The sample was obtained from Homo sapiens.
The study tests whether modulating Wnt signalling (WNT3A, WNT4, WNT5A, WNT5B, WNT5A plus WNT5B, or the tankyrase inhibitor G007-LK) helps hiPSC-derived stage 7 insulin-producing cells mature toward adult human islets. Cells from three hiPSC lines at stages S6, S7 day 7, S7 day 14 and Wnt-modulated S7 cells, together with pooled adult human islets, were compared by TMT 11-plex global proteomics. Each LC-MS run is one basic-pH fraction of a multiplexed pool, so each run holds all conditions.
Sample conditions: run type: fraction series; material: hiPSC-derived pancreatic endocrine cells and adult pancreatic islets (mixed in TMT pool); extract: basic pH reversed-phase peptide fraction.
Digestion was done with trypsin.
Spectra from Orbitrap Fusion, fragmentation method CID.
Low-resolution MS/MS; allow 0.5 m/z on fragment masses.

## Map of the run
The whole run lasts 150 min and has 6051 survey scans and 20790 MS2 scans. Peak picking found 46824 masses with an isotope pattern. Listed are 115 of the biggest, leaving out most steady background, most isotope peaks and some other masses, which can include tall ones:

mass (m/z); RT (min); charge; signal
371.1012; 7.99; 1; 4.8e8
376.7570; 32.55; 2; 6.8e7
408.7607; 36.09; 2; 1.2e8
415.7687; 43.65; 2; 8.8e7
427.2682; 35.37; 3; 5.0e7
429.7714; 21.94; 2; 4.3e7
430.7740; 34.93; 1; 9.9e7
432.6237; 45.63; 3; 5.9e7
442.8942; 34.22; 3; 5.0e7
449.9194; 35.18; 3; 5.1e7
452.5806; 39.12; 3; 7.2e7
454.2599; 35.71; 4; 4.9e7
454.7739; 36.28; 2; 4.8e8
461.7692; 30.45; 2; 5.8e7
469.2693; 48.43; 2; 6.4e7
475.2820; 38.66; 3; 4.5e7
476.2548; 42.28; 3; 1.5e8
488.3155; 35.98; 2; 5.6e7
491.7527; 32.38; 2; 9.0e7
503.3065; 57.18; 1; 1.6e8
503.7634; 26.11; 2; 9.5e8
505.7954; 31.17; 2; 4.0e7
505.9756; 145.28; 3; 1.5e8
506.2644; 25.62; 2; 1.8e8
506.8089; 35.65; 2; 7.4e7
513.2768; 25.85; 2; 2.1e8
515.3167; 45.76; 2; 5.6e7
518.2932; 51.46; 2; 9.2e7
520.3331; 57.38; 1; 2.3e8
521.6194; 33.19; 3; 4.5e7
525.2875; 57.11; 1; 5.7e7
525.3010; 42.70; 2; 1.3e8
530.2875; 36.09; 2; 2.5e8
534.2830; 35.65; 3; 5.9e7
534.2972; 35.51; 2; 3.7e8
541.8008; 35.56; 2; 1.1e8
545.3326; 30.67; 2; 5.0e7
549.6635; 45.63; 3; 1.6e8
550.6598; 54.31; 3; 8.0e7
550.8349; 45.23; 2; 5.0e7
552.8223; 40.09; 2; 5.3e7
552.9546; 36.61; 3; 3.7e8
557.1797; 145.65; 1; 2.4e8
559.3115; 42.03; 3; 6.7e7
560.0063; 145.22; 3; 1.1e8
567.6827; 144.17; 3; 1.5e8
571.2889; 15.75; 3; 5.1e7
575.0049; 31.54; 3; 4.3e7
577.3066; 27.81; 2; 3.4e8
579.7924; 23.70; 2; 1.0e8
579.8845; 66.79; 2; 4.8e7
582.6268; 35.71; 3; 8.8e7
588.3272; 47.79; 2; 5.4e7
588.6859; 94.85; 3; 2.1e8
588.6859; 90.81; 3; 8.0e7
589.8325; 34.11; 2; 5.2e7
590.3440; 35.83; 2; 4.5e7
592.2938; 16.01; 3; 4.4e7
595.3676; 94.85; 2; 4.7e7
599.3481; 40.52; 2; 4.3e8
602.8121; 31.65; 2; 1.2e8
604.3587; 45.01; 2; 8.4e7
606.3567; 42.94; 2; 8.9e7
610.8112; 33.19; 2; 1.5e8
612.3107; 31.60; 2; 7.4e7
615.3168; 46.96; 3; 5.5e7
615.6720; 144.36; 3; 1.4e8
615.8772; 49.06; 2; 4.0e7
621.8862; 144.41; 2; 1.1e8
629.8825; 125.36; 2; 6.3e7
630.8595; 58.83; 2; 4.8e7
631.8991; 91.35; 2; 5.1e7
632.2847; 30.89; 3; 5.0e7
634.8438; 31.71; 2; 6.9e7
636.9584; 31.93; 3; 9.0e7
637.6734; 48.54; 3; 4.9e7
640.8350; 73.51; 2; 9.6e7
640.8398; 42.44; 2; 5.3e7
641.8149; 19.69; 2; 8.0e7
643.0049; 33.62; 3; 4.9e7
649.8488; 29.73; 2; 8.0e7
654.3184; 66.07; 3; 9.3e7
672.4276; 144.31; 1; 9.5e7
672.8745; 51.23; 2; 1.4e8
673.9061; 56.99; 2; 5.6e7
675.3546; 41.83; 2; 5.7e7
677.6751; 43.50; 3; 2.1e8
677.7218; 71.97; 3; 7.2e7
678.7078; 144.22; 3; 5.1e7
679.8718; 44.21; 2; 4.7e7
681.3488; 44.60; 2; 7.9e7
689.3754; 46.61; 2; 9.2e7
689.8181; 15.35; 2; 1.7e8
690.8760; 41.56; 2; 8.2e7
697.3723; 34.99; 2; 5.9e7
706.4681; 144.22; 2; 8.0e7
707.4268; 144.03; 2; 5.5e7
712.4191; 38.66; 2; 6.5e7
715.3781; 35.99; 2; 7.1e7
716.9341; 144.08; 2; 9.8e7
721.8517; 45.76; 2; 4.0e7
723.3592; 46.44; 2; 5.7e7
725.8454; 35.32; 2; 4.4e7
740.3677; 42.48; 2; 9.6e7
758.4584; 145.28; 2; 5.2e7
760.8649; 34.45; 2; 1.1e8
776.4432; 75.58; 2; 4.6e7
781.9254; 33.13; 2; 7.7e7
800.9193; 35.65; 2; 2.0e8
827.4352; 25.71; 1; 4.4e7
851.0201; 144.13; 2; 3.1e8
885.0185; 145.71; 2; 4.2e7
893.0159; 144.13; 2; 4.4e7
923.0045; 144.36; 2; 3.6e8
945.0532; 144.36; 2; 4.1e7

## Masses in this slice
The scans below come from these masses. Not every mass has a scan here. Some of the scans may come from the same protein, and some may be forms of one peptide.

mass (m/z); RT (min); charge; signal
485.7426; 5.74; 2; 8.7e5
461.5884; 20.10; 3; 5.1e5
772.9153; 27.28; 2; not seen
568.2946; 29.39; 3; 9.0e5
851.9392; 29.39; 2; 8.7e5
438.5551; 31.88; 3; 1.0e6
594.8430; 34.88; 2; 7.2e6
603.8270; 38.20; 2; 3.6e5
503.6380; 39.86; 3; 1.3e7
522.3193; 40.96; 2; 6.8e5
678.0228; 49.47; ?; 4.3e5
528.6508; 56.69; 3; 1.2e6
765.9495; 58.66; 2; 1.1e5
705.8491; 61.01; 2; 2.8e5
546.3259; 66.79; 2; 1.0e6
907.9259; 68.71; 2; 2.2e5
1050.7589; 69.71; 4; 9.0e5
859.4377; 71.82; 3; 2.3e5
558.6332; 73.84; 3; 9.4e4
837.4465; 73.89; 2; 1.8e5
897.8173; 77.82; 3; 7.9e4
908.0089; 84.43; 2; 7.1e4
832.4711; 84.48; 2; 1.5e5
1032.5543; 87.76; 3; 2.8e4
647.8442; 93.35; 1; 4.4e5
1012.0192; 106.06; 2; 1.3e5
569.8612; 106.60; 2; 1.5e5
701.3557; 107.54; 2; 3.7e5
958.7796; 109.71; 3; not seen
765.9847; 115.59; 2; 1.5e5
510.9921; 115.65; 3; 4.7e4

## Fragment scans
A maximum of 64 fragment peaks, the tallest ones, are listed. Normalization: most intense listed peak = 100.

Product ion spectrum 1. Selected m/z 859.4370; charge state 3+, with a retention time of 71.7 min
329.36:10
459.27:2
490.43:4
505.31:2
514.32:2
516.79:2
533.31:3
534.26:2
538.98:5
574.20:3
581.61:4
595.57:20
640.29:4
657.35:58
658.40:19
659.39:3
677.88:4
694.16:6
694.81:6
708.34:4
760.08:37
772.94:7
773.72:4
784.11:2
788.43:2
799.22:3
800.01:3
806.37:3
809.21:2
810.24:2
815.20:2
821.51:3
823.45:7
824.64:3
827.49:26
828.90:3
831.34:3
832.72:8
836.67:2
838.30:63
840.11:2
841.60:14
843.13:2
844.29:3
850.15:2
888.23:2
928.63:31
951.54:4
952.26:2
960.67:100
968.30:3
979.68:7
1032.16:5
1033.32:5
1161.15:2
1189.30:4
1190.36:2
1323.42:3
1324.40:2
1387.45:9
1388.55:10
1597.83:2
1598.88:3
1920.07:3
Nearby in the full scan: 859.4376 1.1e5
Possible peptides: {"(+229.16)-RVGDPPQPLPEEPM(+15.99)EVQGAER": "90%"}
Source protein: Large proline-rich protein BAG6 (BAG6, P46379)
Marked peaks:
mz,ion
960.67,y17²⁺
657.35,b4
595.57,b9²⁺
658.40,b4 isotope
329.36,b4²⁺
1387.45,y12
823.45,a6
772.94,b12²⁺
694.16,y12²⁺
538.98,b8²⁺
640.29,b4-NH3
490.43,b7²⁺
708.34,b11²⁺
799.22,y14²⁺
821.51,b13²⁺
1598.88,y14 isotope
514.32,a3
1597.83,y14
788.43,y7

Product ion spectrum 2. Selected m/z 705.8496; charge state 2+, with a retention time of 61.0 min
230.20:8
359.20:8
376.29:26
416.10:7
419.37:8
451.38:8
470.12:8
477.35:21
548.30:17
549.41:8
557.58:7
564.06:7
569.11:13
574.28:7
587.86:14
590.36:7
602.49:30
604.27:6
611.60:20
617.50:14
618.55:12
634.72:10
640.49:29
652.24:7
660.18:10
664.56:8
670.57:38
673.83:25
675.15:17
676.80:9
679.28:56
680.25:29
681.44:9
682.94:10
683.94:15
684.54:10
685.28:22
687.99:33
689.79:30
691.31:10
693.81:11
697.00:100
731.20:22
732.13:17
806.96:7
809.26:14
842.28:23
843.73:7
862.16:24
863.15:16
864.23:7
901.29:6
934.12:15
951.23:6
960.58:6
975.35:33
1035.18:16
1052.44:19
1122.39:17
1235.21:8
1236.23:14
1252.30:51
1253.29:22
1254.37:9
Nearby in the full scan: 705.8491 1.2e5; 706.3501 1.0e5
Possible peptides: {"(+229.16)-ENEEMLFNR": "99%"}
Source protein: Carboxypeptidase A2 (CPA2, P48052)
Marked peaks:
mz,ion
697.00,precursor-H2O²⁺
975.35,b6
680.25,y5
862.16,b5
731.20,b4
1052.44,y8
1122.39,b7
863.15,b5 isotope
809.26,y6
681.44,y5 isotope
359.20,b1
470.12,y7²⁺
574.28,a3

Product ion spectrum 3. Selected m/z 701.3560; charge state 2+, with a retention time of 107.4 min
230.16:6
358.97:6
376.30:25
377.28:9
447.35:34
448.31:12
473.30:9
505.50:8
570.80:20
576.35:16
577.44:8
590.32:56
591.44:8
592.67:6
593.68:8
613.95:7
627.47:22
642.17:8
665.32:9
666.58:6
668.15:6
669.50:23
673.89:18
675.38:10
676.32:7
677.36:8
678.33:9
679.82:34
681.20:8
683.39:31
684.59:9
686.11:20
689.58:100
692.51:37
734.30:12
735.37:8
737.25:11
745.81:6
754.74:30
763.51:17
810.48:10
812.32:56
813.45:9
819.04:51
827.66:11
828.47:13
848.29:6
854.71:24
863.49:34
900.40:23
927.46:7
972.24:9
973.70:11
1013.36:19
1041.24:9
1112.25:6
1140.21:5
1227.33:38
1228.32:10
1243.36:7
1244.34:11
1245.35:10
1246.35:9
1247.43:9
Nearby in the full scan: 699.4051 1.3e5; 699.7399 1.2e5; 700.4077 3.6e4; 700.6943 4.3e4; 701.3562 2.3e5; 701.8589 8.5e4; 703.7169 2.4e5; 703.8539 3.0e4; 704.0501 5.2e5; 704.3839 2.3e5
Possible peptides: {"(+229.16)-MNDFYIVDR": "99%"}
Source protein: Anoctamin-6 (ANO6, Q4KMQ2)
Marked peaks:
mz,ion
590.32,b3
812.32,y6
1227.33,b8
692.51,precursor-H2O²⁺
447.35,a2
900.40,b5
1013.36,b6
737.25,b4
1228.32,b8 isotope
665.32,y5
813.45,y6 isotope
1041.24,y8
591.44,b3 isotope
927.46,y7
1112.25,b7

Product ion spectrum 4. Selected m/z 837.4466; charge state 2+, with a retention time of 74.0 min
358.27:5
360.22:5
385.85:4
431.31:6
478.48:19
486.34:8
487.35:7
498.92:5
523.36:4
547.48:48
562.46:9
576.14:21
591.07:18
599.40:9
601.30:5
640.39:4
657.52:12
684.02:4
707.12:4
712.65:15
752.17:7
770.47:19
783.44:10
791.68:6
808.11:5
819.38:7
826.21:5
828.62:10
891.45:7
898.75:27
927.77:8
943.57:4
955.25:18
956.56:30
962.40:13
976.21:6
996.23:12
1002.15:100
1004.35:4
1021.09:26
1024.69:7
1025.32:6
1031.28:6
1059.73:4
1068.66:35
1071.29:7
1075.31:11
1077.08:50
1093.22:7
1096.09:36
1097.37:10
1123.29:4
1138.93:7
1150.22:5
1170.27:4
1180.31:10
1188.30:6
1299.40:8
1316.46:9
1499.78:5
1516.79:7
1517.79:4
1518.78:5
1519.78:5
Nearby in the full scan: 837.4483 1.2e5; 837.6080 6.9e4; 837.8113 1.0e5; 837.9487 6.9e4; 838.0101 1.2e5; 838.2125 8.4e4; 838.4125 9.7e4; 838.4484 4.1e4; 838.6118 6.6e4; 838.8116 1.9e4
Possible peptides: {"(+229.16)-QQLLAC(+57.02)AGVEAER": "90%"}
Source protein: ATP-dependent DNA helicase DDX11 (DDX11, Q96FC9) (or a close relative)
Marked peaks:
mz,ion
712.65,b4
962.40,y9
1075.31,y10
828.62,precursor-H2O²⁺
783.44,b5
1316.46,y12
599.40,b3
1299.40,b10 or y12-NH3
486.34,b2
891.45,y8
1499.78,b12
943.57,b6

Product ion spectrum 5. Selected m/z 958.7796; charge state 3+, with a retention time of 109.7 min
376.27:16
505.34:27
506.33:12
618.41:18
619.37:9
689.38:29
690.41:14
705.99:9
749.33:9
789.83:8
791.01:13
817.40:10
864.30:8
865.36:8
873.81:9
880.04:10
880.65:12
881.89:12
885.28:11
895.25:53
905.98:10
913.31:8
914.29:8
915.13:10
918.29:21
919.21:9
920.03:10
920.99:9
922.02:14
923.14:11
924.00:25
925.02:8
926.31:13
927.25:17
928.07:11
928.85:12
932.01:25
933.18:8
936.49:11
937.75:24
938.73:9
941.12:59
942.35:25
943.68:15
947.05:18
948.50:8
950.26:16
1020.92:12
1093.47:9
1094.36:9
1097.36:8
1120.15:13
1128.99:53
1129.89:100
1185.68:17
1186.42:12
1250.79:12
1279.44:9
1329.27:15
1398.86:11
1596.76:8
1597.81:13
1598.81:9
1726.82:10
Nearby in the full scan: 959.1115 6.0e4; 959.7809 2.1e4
Possible peptides: {"(+229.16)-ADMSEEM(+15.99)QQDSVEC(+57.02)ATQALEK(+229.16)": "50%", "(+229.16)-ADM(+15.99)SEEMQQDSVEC(+57.02)ATQALEK(+229.16)": "40%"}
Localization is not certain.
Source protein: Dynein light chain 1, cytoplasmic (DYNLL1, P63167)
Marked peaks, assuming the first:
mz,ion
1128.99,b18²⁺
689.38,y4 or y10²⁺
505.34,y2
618.41,y3
1185.68,b19²⁺
376.27,y1
943.68,b14²⁺
1120.15,b18-H2O²⁺
817.40,y5
619.37,y3 isotope
1093.47,b17²⁺
749.33,b11²⁺
705.99,b10²⁺
789.83,b12-H2O²⁺
864.30,a6
1596.76,b12

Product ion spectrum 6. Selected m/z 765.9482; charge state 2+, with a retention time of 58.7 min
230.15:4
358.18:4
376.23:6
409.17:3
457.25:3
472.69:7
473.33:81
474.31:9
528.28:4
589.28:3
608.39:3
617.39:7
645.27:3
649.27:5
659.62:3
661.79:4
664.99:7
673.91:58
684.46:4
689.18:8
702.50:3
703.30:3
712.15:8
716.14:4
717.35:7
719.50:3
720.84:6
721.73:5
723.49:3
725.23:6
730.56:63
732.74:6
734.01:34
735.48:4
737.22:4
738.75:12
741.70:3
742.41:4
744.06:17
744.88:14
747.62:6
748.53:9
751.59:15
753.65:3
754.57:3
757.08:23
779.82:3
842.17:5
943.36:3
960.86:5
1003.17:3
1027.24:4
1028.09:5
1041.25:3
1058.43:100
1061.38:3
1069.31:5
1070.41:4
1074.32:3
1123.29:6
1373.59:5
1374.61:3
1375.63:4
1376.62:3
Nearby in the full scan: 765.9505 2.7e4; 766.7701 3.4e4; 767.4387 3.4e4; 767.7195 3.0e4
Possible peptides: {"(+229.16)-QVASNLTDPK(+229.16)": "99%"}
Source protein: Spatacsin (SPG11, Q96JI7)
Marked peaks:
mz,ion
1058.43,b8
473.33,y2
757.08,precursor-H2O²⁺
474.31,y2 isotope
689.18,y4
376.23,y1
528.28,b3
943.36,b7
457.25,b2

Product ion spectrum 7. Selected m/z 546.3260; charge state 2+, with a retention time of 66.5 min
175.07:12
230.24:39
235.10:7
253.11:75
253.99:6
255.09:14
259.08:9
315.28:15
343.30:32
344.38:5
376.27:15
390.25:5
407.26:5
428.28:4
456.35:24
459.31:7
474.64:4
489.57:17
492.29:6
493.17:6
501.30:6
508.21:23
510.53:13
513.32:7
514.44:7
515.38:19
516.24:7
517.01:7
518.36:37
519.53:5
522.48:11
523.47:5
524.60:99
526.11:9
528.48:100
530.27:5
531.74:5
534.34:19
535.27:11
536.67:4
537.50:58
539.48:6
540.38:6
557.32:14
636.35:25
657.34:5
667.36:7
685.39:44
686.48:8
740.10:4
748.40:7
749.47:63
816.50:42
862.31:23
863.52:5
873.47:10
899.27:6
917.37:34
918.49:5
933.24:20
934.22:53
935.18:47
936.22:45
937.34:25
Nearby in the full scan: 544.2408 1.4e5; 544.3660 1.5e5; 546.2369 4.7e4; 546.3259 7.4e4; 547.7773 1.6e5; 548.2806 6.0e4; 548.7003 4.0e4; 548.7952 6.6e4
Possible peptides: {"(+229.16)-LLTQMTR": "99%"}
Source protein: Envoplakin (EVPL, Q92817)
Marked peaks:
mz,ion
749.47,y6
537.50,precursor-H2O²⁺
685.39,b4
816.50,b5
343.30,b1
636.35,y5
456.35,b2
315.28,a1
557.32,b3
175.07,y1
535.27,y4
259.08,y2-NH3 or y4-H2O²⁺
686.48,b4 isotope
667.36,b4-H2O
540.38,b3-NH3
539.48,b3-H2O
407.26,y3
390.25,y3-NH3
428.28,a2

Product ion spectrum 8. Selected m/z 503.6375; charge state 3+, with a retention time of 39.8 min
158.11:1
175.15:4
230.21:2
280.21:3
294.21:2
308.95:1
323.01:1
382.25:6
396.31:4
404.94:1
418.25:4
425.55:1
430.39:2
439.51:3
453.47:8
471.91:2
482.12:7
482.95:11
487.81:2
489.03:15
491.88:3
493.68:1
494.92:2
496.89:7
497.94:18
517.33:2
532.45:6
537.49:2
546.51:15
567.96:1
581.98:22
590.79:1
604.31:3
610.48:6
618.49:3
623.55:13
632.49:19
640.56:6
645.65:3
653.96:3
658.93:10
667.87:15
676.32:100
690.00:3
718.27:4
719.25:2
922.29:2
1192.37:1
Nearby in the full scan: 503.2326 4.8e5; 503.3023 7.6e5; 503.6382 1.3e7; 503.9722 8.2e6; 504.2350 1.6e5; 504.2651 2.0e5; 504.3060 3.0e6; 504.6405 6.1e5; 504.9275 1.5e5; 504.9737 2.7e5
Possible peptides: {"(+229.16)-K(+229.16)GFNSVATAR": "99%"}
Source protein: Epoxide hydrolase 1 (EPHX1, P07099)
Marked peaks:
mz,ion
581.98,b7²⁺
632.49,b8²⁺
497.94,precursor-H2O³⁺
667.87,b9²⁺
546.51,b6²⁺
623.55,b8-H2O²⁺
658.93,b9-H2O²⁺
496.89,b5²⁺
396.31,b3²⁺
175.15,y1
418.25,y4
718.27,y7
604.31,y6
922.29,y9
719.25,y7 isotope
517.33,y5

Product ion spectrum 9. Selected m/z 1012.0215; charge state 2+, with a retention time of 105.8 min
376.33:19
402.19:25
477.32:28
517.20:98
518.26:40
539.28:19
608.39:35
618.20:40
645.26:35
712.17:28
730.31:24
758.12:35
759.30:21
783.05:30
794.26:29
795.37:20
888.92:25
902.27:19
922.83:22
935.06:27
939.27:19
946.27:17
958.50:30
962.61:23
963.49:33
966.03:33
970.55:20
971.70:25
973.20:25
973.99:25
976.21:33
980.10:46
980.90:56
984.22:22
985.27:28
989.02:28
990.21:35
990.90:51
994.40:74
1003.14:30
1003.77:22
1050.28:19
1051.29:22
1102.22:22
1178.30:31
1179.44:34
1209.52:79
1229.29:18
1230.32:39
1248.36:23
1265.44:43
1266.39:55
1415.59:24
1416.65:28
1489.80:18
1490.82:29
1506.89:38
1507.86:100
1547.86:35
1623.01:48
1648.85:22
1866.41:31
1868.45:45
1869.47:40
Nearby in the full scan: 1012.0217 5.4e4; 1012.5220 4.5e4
Possible peptides: {"(+229.16)-GDDQLSGAQQWMTK(+229.16)": "99%"}
Source protein: Proline-rich protein PRCC (PRCC, Q92733)
Marked peaks:
mz,ion
517.20,b3
1265.44,y9
518.26,b3 isotope
1506.89,y11
758.12,b5
608.39,y3
645.26,b4
1178.30,y8
1003.14,precursor-H2O²⁺
794.26,y4
477.32,y2
402.19,b2
973.20,b8
730.31,a5
1415.59,b11
759.30,b5 isotope
902.27,b7
376.33,y1
1050.28,y6
1489.80,y11-NH3

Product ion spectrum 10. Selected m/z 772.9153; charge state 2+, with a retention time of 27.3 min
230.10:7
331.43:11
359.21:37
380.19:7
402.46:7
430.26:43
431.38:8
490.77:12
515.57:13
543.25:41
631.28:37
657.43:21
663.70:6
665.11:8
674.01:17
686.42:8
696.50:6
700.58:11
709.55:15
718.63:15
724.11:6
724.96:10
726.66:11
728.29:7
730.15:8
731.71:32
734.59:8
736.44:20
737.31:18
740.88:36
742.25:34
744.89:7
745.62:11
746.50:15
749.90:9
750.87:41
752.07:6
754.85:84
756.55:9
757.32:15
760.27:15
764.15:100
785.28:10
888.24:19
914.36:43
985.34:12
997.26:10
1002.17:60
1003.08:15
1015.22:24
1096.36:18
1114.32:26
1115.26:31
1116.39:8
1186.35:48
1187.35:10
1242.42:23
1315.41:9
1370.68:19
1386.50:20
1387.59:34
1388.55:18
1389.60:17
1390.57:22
Possible peptides: {"(+229.16)-EAINQETVQQR": "99%"}
Source protein: Microtubule-associated protein 2 (MAP2, P11137)
Marked peaks:
mz,ion
764.15,precursor-H2O²⁺
1002.17,y8
1186.35,y10
914.36,b6
430.26,b2
543.25,b3
631.28,y5
359.21,b1
1115.26,y9
1114.32,b8
1015.22,b7
1242.42,b9
657.43,b4
888.24,y7
1370.68,b10
1096.36,b8-H2O
1003.08,y8 isotope
760.27,y6
757.32,a5
985.34,y8-NH3
997.26,b7-H2O
1187.35,y10 isotope
785.28,b5
1116.39,y9 isotope
431.38,b2 isotope

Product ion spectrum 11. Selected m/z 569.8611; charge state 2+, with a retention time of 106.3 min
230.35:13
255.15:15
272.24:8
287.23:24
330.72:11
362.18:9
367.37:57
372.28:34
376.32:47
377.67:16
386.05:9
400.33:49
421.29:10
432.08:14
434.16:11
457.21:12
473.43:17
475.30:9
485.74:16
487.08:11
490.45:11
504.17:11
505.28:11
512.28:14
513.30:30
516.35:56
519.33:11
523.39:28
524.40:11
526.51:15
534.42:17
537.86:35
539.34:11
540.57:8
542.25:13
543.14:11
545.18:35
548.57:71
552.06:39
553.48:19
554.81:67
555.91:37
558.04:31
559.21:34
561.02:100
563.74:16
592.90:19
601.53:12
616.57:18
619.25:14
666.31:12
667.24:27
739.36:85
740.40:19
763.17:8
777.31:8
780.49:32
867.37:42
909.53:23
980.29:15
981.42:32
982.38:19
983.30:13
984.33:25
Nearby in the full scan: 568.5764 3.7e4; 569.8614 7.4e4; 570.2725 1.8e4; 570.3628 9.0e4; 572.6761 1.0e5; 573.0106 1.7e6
Possible peptides: {"(+229.16)-GLPGLLSPR": "98%"}
Source protein: BLOC-2 complex member HPS6 (HPS6, Q86YV9)
Marked peaks:
mz,ion
561.02,precursor-H2O²⁺
739.36,y7
400.33,b2
867.37,b7
372.28,a2
780.49,b6
667.24,b5
287.23,b1
740.40,y7 isotope
255.15,y2-NH3
272.24,y2

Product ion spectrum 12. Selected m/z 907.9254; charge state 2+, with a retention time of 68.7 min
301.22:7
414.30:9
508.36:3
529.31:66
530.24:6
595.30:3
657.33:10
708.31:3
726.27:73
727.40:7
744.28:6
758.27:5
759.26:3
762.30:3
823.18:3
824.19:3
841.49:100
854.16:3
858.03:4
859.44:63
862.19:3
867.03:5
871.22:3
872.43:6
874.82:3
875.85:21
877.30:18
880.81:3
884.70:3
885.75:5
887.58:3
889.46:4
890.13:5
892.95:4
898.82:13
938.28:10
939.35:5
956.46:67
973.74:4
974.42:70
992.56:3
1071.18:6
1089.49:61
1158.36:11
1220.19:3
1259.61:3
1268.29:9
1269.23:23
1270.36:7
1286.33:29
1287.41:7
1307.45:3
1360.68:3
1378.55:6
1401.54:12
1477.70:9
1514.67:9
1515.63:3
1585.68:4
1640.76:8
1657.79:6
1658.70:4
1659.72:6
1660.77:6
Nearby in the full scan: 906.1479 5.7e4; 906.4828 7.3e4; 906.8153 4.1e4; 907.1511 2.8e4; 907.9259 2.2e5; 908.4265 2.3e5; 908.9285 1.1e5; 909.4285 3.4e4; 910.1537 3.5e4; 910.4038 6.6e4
Possible peptides: {"(+229.16)-ALDQSDN(+0.98)DMSAVYR": "99%"}
Source protein: Cytokine-like nuclear factor N-PAC (GLYR1, Q49A26)
Marked peaks:
mz,ion
841.49,y7
726.27,y6
974.42,b7
956.46,y8
529.31,b3
859.44,b6
1089.49,b8
1286.33,y11
898.82,precursor-H2O²⁺
1401.54,y12
1158.36,y10
657.33,b4
414.30,b2
1514.67,y13
1477.70,b12
1640.76,b13
301.22,b1
1287.41,y11 isotope
1378.55,b11
530.24,b3 isotope
744.28,b5
1515.63,y13 isotope
508.36,y4
595.30,y5
708.31,y6-H2O
1307.45,b10
1360.68,b11-H2O

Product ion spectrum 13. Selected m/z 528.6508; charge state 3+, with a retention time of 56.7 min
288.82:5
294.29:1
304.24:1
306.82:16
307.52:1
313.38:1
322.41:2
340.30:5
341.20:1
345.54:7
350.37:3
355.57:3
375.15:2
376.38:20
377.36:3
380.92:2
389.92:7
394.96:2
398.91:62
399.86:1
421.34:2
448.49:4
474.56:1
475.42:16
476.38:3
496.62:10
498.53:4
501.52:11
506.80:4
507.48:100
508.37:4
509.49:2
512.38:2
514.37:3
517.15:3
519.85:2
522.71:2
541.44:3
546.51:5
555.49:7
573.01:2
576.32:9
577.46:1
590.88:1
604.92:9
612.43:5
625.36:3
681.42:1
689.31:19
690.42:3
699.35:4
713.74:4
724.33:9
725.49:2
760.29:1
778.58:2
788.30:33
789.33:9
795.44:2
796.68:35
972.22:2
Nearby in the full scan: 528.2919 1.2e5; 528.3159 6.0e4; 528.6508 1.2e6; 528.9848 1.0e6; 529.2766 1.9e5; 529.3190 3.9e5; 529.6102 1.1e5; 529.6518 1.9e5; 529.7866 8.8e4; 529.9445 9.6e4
Possible peptides: {"(+229.16)-M(+15.99)AQLVPSHVK(+229.16)": "99%"}
Source protein: Epoxide hydrolase 1 (EPHX1, P07099)
Marked peaks:
mz,ion
398.91,y5²⁺
796.68,y5
788.30,b5
376.38,y1
689.31,b4
475.42,y2
306.82,y3²⁺
789.33,b5 isotope
576.32,b3
555.49,b8²⁺
612.43,y3
699.35,y4
690.42,b4 isotope
350.37,y4²⁺
476.38,y2 isotope
577.46,b3 isotope

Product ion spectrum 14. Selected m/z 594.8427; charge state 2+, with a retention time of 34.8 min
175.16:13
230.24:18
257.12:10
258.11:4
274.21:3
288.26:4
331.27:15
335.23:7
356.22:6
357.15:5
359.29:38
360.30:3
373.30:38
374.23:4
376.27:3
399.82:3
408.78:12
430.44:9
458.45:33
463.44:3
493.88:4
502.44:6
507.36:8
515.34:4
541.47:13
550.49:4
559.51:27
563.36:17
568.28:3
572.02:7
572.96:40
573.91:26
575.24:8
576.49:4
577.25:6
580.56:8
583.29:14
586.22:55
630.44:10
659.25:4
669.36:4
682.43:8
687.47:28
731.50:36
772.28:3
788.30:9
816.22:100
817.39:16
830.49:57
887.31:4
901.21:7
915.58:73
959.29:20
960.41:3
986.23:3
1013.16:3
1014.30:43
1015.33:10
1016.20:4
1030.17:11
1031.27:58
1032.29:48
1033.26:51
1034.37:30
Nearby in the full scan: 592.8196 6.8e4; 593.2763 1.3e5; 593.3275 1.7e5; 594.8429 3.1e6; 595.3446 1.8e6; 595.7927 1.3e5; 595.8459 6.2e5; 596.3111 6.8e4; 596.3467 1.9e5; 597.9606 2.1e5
Possible peptides: {"(+229.16)-EVTQEVVR": "99%"}
Source protein: Envoplakin (EVPL, Q92817)
Marked peaks:
mz,ion
915.58,b6
830.49,y7
586.22,precursor-H2O²⁺
359.29,b1
373.30,y3
731.50,y6
458.45,b2
687.47,b4
559.51,b3
331.27,a1
175.16,y1
541.47,b3-H2O
630.44,y5
430.44,a2
356.22,y3-NH3
502.44,y4
669.36,b4-H2O
374.23,y3 isotope
274.21,y2
360.30,b1 isotope

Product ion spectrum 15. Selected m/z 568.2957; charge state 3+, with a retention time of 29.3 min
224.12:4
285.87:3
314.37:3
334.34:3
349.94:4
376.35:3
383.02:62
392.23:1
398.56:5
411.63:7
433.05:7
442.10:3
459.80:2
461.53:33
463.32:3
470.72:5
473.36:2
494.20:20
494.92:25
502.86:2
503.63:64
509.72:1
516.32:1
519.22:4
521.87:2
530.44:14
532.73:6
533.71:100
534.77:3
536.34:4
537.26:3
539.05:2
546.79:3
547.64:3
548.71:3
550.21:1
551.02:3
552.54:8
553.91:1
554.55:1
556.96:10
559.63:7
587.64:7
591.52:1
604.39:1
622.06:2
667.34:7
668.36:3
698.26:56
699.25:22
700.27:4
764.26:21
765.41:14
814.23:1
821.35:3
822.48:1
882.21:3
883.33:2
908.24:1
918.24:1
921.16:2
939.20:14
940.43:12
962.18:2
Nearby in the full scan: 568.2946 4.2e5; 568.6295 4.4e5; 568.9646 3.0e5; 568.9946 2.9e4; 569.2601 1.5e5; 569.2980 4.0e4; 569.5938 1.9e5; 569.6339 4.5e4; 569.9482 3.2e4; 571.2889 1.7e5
Possible peptides: {"(+229.16)-GDGAPAPSGPPPPGSGR": "99%"}
Source protein: Receptor expression-enhancing protein 1 (REEP1, Q9H902)
Marked peaks:
mz,ion
503.63,y11²⁺
383.02,y8²⁺
698.26,b6
461.53,b9-H2O²⁺
699.25,b6 isotope
764.26,y8
494.20,y11-H2O²⁺
939.20,b9
667.34,y7
821.35,y9
668.36,y7 isotope
822.48,y9 isotope

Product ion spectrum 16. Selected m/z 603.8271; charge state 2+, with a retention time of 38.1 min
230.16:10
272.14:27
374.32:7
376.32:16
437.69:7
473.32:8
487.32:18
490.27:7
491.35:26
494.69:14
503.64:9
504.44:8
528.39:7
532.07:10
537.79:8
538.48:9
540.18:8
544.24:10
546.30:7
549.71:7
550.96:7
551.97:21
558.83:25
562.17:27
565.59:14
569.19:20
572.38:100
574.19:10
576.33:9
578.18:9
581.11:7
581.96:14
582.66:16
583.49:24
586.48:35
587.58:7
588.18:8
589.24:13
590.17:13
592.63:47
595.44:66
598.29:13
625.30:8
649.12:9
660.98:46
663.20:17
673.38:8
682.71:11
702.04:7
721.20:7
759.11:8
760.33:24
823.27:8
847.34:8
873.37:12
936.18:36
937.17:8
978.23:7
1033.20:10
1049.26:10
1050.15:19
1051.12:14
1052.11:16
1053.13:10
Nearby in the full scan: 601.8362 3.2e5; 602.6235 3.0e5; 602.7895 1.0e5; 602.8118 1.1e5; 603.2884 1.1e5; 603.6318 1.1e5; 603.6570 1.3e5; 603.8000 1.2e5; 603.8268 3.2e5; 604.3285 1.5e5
Possible peptides: {"(+229.16)-GSLGAGSLC(+57.02)R": "90%"}
Source protein: Partitioning defective 6 homolog gamma (PARD6G, Q9BYG4)
Marked peaks:
mz,ion
592.63,y5
487.32,b3
663.20,y6
544.24,b4
574.19,y5-H2O
374.32,b2

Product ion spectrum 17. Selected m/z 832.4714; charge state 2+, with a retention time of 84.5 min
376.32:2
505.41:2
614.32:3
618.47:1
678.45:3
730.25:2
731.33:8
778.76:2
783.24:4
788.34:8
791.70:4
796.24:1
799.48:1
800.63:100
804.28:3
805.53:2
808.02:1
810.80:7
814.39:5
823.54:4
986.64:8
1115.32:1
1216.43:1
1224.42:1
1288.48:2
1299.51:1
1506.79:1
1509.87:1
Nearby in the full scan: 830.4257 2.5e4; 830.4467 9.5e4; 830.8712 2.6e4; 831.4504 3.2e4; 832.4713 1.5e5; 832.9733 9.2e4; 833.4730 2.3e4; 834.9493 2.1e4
Possible peptides: {"(+229.16)-AM(+15.99)TEPSALIEK(+229.16)": "90%"}
Source protein: Microtubule-associated protein 2 (MAP2, P11137)
Marked peaks:
mz,ion
986.64,y7
731.33,y4
823.54,precursor-H2O²⁺
678.45,b4
376.32,y1
505.41,y2
618.47,y3

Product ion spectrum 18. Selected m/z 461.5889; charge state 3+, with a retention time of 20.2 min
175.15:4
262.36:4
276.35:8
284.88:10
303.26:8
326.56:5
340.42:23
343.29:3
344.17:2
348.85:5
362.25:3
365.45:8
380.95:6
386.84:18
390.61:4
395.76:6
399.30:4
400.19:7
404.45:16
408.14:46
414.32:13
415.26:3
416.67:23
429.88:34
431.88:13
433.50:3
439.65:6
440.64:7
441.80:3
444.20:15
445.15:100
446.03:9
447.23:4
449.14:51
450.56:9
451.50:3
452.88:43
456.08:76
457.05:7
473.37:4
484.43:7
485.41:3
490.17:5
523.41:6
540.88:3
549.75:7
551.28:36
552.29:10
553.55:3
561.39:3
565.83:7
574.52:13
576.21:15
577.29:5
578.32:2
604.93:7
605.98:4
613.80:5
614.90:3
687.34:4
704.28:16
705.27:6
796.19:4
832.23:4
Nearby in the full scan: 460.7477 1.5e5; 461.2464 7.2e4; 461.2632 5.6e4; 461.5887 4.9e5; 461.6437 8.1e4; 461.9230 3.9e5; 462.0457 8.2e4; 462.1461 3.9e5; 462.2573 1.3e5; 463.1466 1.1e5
Possible peptides: {"(+229.16)-LAHQQC(+57.02)LQR": "99%"}
Source protein: Serine protease 56 (PRSS56, P0CW18)
Marked peaks:
mz,ion
551.28,b3
416.67,y6²⁺
340.42,b4²⁺
704.28,y5
404.45,b5²⁺
576.21,y4
414.32,b2
552.29,b3 isotope
303.26,y2
276.35,b3²⁺
604.93,b8²⁺
484.43,b6²⁺
523.41,a3
705.27,y5 isotope
577.29,y4 isotope
175.15,y1
415.26,b2 isotope
540.88,b7²⁺
343.29,b1

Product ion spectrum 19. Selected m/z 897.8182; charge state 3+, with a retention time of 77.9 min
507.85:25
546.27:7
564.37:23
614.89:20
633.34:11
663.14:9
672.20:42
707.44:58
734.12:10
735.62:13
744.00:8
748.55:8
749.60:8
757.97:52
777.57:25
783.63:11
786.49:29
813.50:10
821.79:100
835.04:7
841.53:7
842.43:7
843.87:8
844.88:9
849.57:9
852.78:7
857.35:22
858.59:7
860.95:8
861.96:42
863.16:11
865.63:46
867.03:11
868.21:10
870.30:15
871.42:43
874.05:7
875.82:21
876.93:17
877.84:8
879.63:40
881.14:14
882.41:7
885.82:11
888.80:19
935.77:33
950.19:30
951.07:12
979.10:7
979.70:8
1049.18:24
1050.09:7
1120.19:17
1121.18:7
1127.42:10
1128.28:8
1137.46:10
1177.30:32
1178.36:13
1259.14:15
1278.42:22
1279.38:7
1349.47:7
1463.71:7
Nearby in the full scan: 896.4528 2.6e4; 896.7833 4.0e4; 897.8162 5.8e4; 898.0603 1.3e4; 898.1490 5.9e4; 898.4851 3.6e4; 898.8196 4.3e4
Possible peptides: {"(+229.16)-K(+229.16)AEGVALTNATGAVESTSQAGDR": "99%"}
Source protein: Protein kinase C and casein kinase substrate in neurons protein 1 (PACSIN1, Q9BY11)
Marked peaks:
mz,ion
821.79,b13²⁺
707.44,b10²⁺
757.97,b11²⁺
871.42,b14²⁺
672.20,b9²⁺
935.77,b15²⁺
1177.30,y12
950.19,y9
786.49,b12²⁺
507.85,b6²⁺
1049.18,y10
564.37,b7²⁺
1278.42,y13
614.89,b8²⁺
1120.19,y11
1259.14,b22²⁺
1178.36,y12 isotope
951.07,y9 isotope
633.34,y6
1137.46,b19²⁺
734.12,y7
1127.42,b7
979.70,b16²⁺
1128.28,b7 isotope
1050.09,y10 isotope
1279.38,y13 isotope
546.27,y5
1121.18,y11 isotope
1349.47,y14
1463.71,y15

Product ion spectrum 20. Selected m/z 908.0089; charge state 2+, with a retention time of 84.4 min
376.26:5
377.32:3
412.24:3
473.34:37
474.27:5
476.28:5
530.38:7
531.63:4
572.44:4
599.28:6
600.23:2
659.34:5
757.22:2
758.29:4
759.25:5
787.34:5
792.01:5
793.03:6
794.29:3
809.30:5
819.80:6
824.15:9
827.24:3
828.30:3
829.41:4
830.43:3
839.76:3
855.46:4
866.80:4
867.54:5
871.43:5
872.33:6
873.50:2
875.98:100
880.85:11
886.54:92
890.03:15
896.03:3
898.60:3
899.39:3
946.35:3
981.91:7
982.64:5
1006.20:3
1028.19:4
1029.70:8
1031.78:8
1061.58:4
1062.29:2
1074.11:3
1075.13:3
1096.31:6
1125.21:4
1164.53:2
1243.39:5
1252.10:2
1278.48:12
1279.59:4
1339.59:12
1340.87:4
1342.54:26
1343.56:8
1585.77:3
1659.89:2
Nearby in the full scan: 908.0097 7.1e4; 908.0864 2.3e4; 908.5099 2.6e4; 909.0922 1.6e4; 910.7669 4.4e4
Possible peptides: {"(+229.16)-M(+15.99)VPGEENQLVPK(+229.16)": "90%"}
Source protein: Ubiquitin carboxyl-terminal hydrolase 47 (USP47, Q96K76)
Marked peaks:
mz,ion
473.34,y2
1342.54,b10
1339.59,y10
1343.56,b10 isotope
1243.39,b9
759.25,b5
476.28,b2
376.26,y1
474.27,y2 isotope
572.44,y3

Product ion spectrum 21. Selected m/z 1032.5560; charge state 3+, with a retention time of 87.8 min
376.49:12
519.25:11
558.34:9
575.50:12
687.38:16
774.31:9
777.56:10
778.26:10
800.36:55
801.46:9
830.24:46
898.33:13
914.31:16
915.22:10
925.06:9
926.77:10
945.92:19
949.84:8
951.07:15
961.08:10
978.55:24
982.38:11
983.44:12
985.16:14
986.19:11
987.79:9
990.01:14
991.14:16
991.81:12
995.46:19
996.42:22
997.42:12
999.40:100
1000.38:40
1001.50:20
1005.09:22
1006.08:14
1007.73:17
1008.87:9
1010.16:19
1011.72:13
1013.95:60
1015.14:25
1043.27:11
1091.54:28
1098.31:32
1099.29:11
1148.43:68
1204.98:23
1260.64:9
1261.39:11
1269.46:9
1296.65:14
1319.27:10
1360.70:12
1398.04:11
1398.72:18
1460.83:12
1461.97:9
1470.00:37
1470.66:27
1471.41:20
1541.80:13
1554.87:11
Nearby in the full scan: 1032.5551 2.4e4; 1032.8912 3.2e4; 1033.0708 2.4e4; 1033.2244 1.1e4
Possible peptides: {"(+229.16)-ASAVESLRPSQQAPSGSDLANPQAQK(+229.16)": "99%"}
Source protein: Envoplakin (EVPL, Q92817)
Marked peaks:
mz,ion
999.40,b18²⁺
1148.43,b21²⁺
800.36,y5
1098.31,y8
1091.54,b20²⁺
978.55,y17²⁺
1204.98,y21²⁺
914.31,y6
687.38,b5
1296.65,b24²⁺
898.33,b16²⁺
1541.80,y13
1360.70,b25²⁺
1398.04,y25²⁺
1043.27,b8
1554.87,b13
1099.29,y8 isotope
778.26,b13²⁺
915.22,y6 isotope
1319.27,y23²⁺
774.31,b6
801.46,y5 isotope
1269.46,y22²⁺

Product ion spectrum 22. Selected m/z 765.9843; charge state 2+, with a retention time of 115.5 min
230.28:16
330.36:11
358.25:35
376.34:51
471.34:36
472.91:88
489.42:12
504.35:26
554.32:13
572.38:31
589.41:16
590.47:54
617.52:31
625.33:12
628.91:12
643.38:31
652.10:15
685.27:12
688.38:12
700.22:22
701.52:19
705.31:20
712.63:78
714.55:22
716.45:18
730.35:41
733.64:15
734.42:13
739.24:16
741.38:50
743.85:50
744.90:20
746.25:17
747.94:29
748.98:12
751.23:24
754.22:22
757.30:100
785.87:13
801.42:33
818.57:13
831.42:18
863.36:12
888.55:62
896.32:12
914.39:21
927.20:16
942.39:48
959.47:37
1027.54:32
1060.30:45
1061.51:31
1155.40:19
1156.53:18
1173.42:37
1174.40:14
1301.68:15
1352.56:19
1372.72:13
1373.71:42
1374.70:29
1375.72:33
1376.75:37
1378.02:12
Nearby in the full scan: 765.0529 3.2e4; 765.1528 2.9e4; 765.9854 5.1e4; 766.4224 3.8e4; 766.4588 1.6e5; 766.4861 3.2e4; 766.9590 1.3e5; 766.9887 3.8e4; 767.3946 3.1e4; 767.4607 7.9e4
Possible peptides: {"(+229.16)-QLTAGTLLQK(+229.16)": "99%"}
Source protein: E3 SUMO-protein ligase PIAS3 (PIAS3, Q9Y6X2)
Marked peaks:
mz,ion
757.30,precursor-H2O²⁺
888.55,y6
376.34,y1
1060.30,y8
730.35,y4
959.47,y7
1173.42,y9
471.34,b2
358.25,b1
801.42,b6
1027.54,b8
572.38,b3
643.38,b4
617.52,y3
504.35,y2
700.22,b5
914.39,b7
831.42,y5
1174.40,y9 isotope
554.32,b3-H2O
625.33,b4-H2O
330.36,a1

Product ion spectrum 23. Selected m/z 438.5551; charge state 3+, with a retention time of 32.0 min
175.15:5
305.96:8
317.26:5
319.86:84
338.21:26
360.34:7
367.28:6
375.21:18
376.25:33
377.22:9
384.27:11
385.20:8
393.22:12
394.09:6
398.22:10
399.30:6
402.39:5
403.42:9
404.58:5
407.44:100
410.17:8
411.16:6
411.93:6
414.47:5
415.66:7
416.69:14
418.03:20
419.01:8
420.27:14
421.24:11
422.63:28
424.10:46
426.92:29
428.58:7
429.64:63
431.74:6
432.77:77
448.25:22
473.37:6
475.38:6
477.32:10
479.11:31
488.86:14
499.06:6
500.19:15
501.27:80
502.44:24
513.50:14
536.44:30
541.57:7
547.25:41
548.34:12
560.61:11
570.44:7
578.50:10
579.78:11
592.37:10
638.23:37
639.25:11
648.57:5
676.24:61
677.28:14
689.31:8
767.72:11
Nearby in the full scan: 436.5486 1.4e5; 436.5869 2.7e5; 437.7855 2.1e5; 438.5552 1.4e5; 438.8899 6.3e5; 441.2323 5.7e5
Possible peptides: {"(+229.16)-SMVEHYYR": "99%"}
Source protein: Ras-related protein Rab-33A (RAB33A, Q14088)
Marked peaks:
mz,ion
407.44,b5²⁺
319.86,y4²⁺
501.27,y3
432.77,precursor-H2O³⁺
676.24,b4
547.25,b3
638.23,y4
338.21,y2
502.44,y3 isotope
448.25,b2
420.27,a2
677.28,b4 isotope
488.86,b6²⁺
548.34,b3 isotope
639.25,y4 isotope
384.27,y5²⁺
398.22,b5-H2O²⁺
570.44,b7²⁺
175.15,y1
317.26,b1

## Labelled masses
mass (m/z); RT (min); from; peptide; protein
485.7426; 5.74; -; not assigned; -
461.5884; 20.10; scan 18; (+229.16)-LAHQQC(+57.02)LQR; PRSS56
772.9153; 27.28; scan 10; (+229.16)-EAINQETVQQR; MAP2
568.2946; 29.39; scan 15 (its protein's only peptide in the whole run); (+229.16)-GDGAPAPSGPPPPGSGR; REEP1 (rests on one peptide)
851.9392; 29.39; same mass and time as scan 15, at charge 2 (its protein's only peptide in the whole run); (+229.16)-GDGAPAPSGPPPPGSGR; REEP1 (rests on one peptide)
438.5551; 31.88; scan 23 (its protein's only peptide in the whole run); (+229.16)-SMVEHYYR; RAB33A (rests on one peptide)
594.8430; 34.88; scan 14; (+229.16)-EVTQEVVR; EVPL
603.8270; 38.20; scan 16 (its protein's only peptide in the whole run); (+229.16)-GSLGAGSLC(+57.02)R; PARD6G (rests on one peptide)
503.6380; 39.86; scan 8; (+229.16)-K(+229.16)GFNSVATAR; EPHX1
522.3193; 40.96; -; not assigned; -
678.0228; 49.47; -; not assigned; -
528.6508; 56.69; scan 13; (+229.16)-M(+15.99)AQLVPSHVK(+229.16); EPHX1
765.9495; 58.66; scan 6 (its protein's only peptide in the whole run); (+229.16)-QVASNLTDPK(+229.16); SPG11 (rests on one peptide)
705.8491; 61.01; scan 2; (+229.16)-ENEEMLFNR; CPA2
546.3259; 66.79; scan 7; (+229.16)-LLTQMTR; EVPL
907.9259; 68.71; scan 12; (+229.16)-ALDQSDN(+0.98)DMSAVYR; GLYR1
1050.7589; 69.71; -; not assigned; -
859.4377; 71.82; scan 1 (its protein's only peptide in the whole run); (+229.16)-RVGDPPQPLPEEPM(+15.99)EVQGAER; BAG6 (rests on one peptide)
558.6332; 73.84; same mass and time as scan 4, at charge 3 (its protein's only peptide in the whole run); (+229.16)-QQLLAC(+57.02)AGVEAER; DDX11 (or a close relative) (rests on one peptide)
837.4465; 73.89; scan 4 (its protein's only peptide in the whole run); (+229.16)-QQLLAC(+57.02)AGVEAER; DDX11 (or a close relative) (rests on one peptide)
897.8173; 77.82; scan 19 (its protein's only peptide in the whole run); (+229.16)-K(+229.16)AEGVALTNATGAVESTSQAGDR; PACSIN1 (rests on one peptide)
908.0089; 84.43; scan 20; (+229.16)-M(+15.99)VPGEENQLVPK(+229.16); USP47
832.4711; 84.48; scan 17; (+229.16)-AM(+15.99)TEPSALIEK(+229.16); MAP2
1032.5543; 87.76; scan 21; (+229.16)-ASAVESLRPSQQAPSGSDLANPQAQK(+229.16); EVPL
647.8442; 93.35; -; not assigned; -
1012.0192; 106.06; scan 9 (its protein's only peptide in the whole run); (+229.16)-GDDQLSGAQQWMTK(+229.16); PRCC (rests on one peptide)
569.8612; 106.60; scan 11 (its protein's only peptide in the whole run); (+229.16)-GLPGLLSPR; HPS6 (rests on one peptide)
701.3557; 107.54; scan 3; (+229.16)-MNDFYIVDR; ANO6
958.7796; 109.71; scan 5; (+229.16)-ADMSEEM(+15.99)QQDSVEC(+57.02)ATQALEK(+229.16) (site uncertain); DYNLL1
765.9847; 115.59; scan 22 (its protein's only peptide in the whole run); (+229.16)-QLTAGTLLQK(+229.16); PIAS3 (rests on one peptide)
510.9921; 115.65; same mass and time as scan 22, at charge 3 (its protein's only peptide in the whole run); (+229.16)-QLTAGTLLQK(+229.16); PIAS3 (rests on one peptide)

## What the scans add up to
- Scans 7, 14 and 21: 3 peptides of Envoplakin (EVPL, Q92817). These scans cover residues 501-533 and 1252-1259 of its 2033 residues.
- Scans 8 and 13: 2 peptides of Epoxide hydrolase 1 (EPHX1, P07099). These scans cover residues 197-206 and 235-244 of its 455 residues.
- Scans 10 and 17: 2 peptides of Microtubule-associated protein 2 (MAP2, P11137). These scans cover residues 413-423 and 520-530 of its 1827 residues.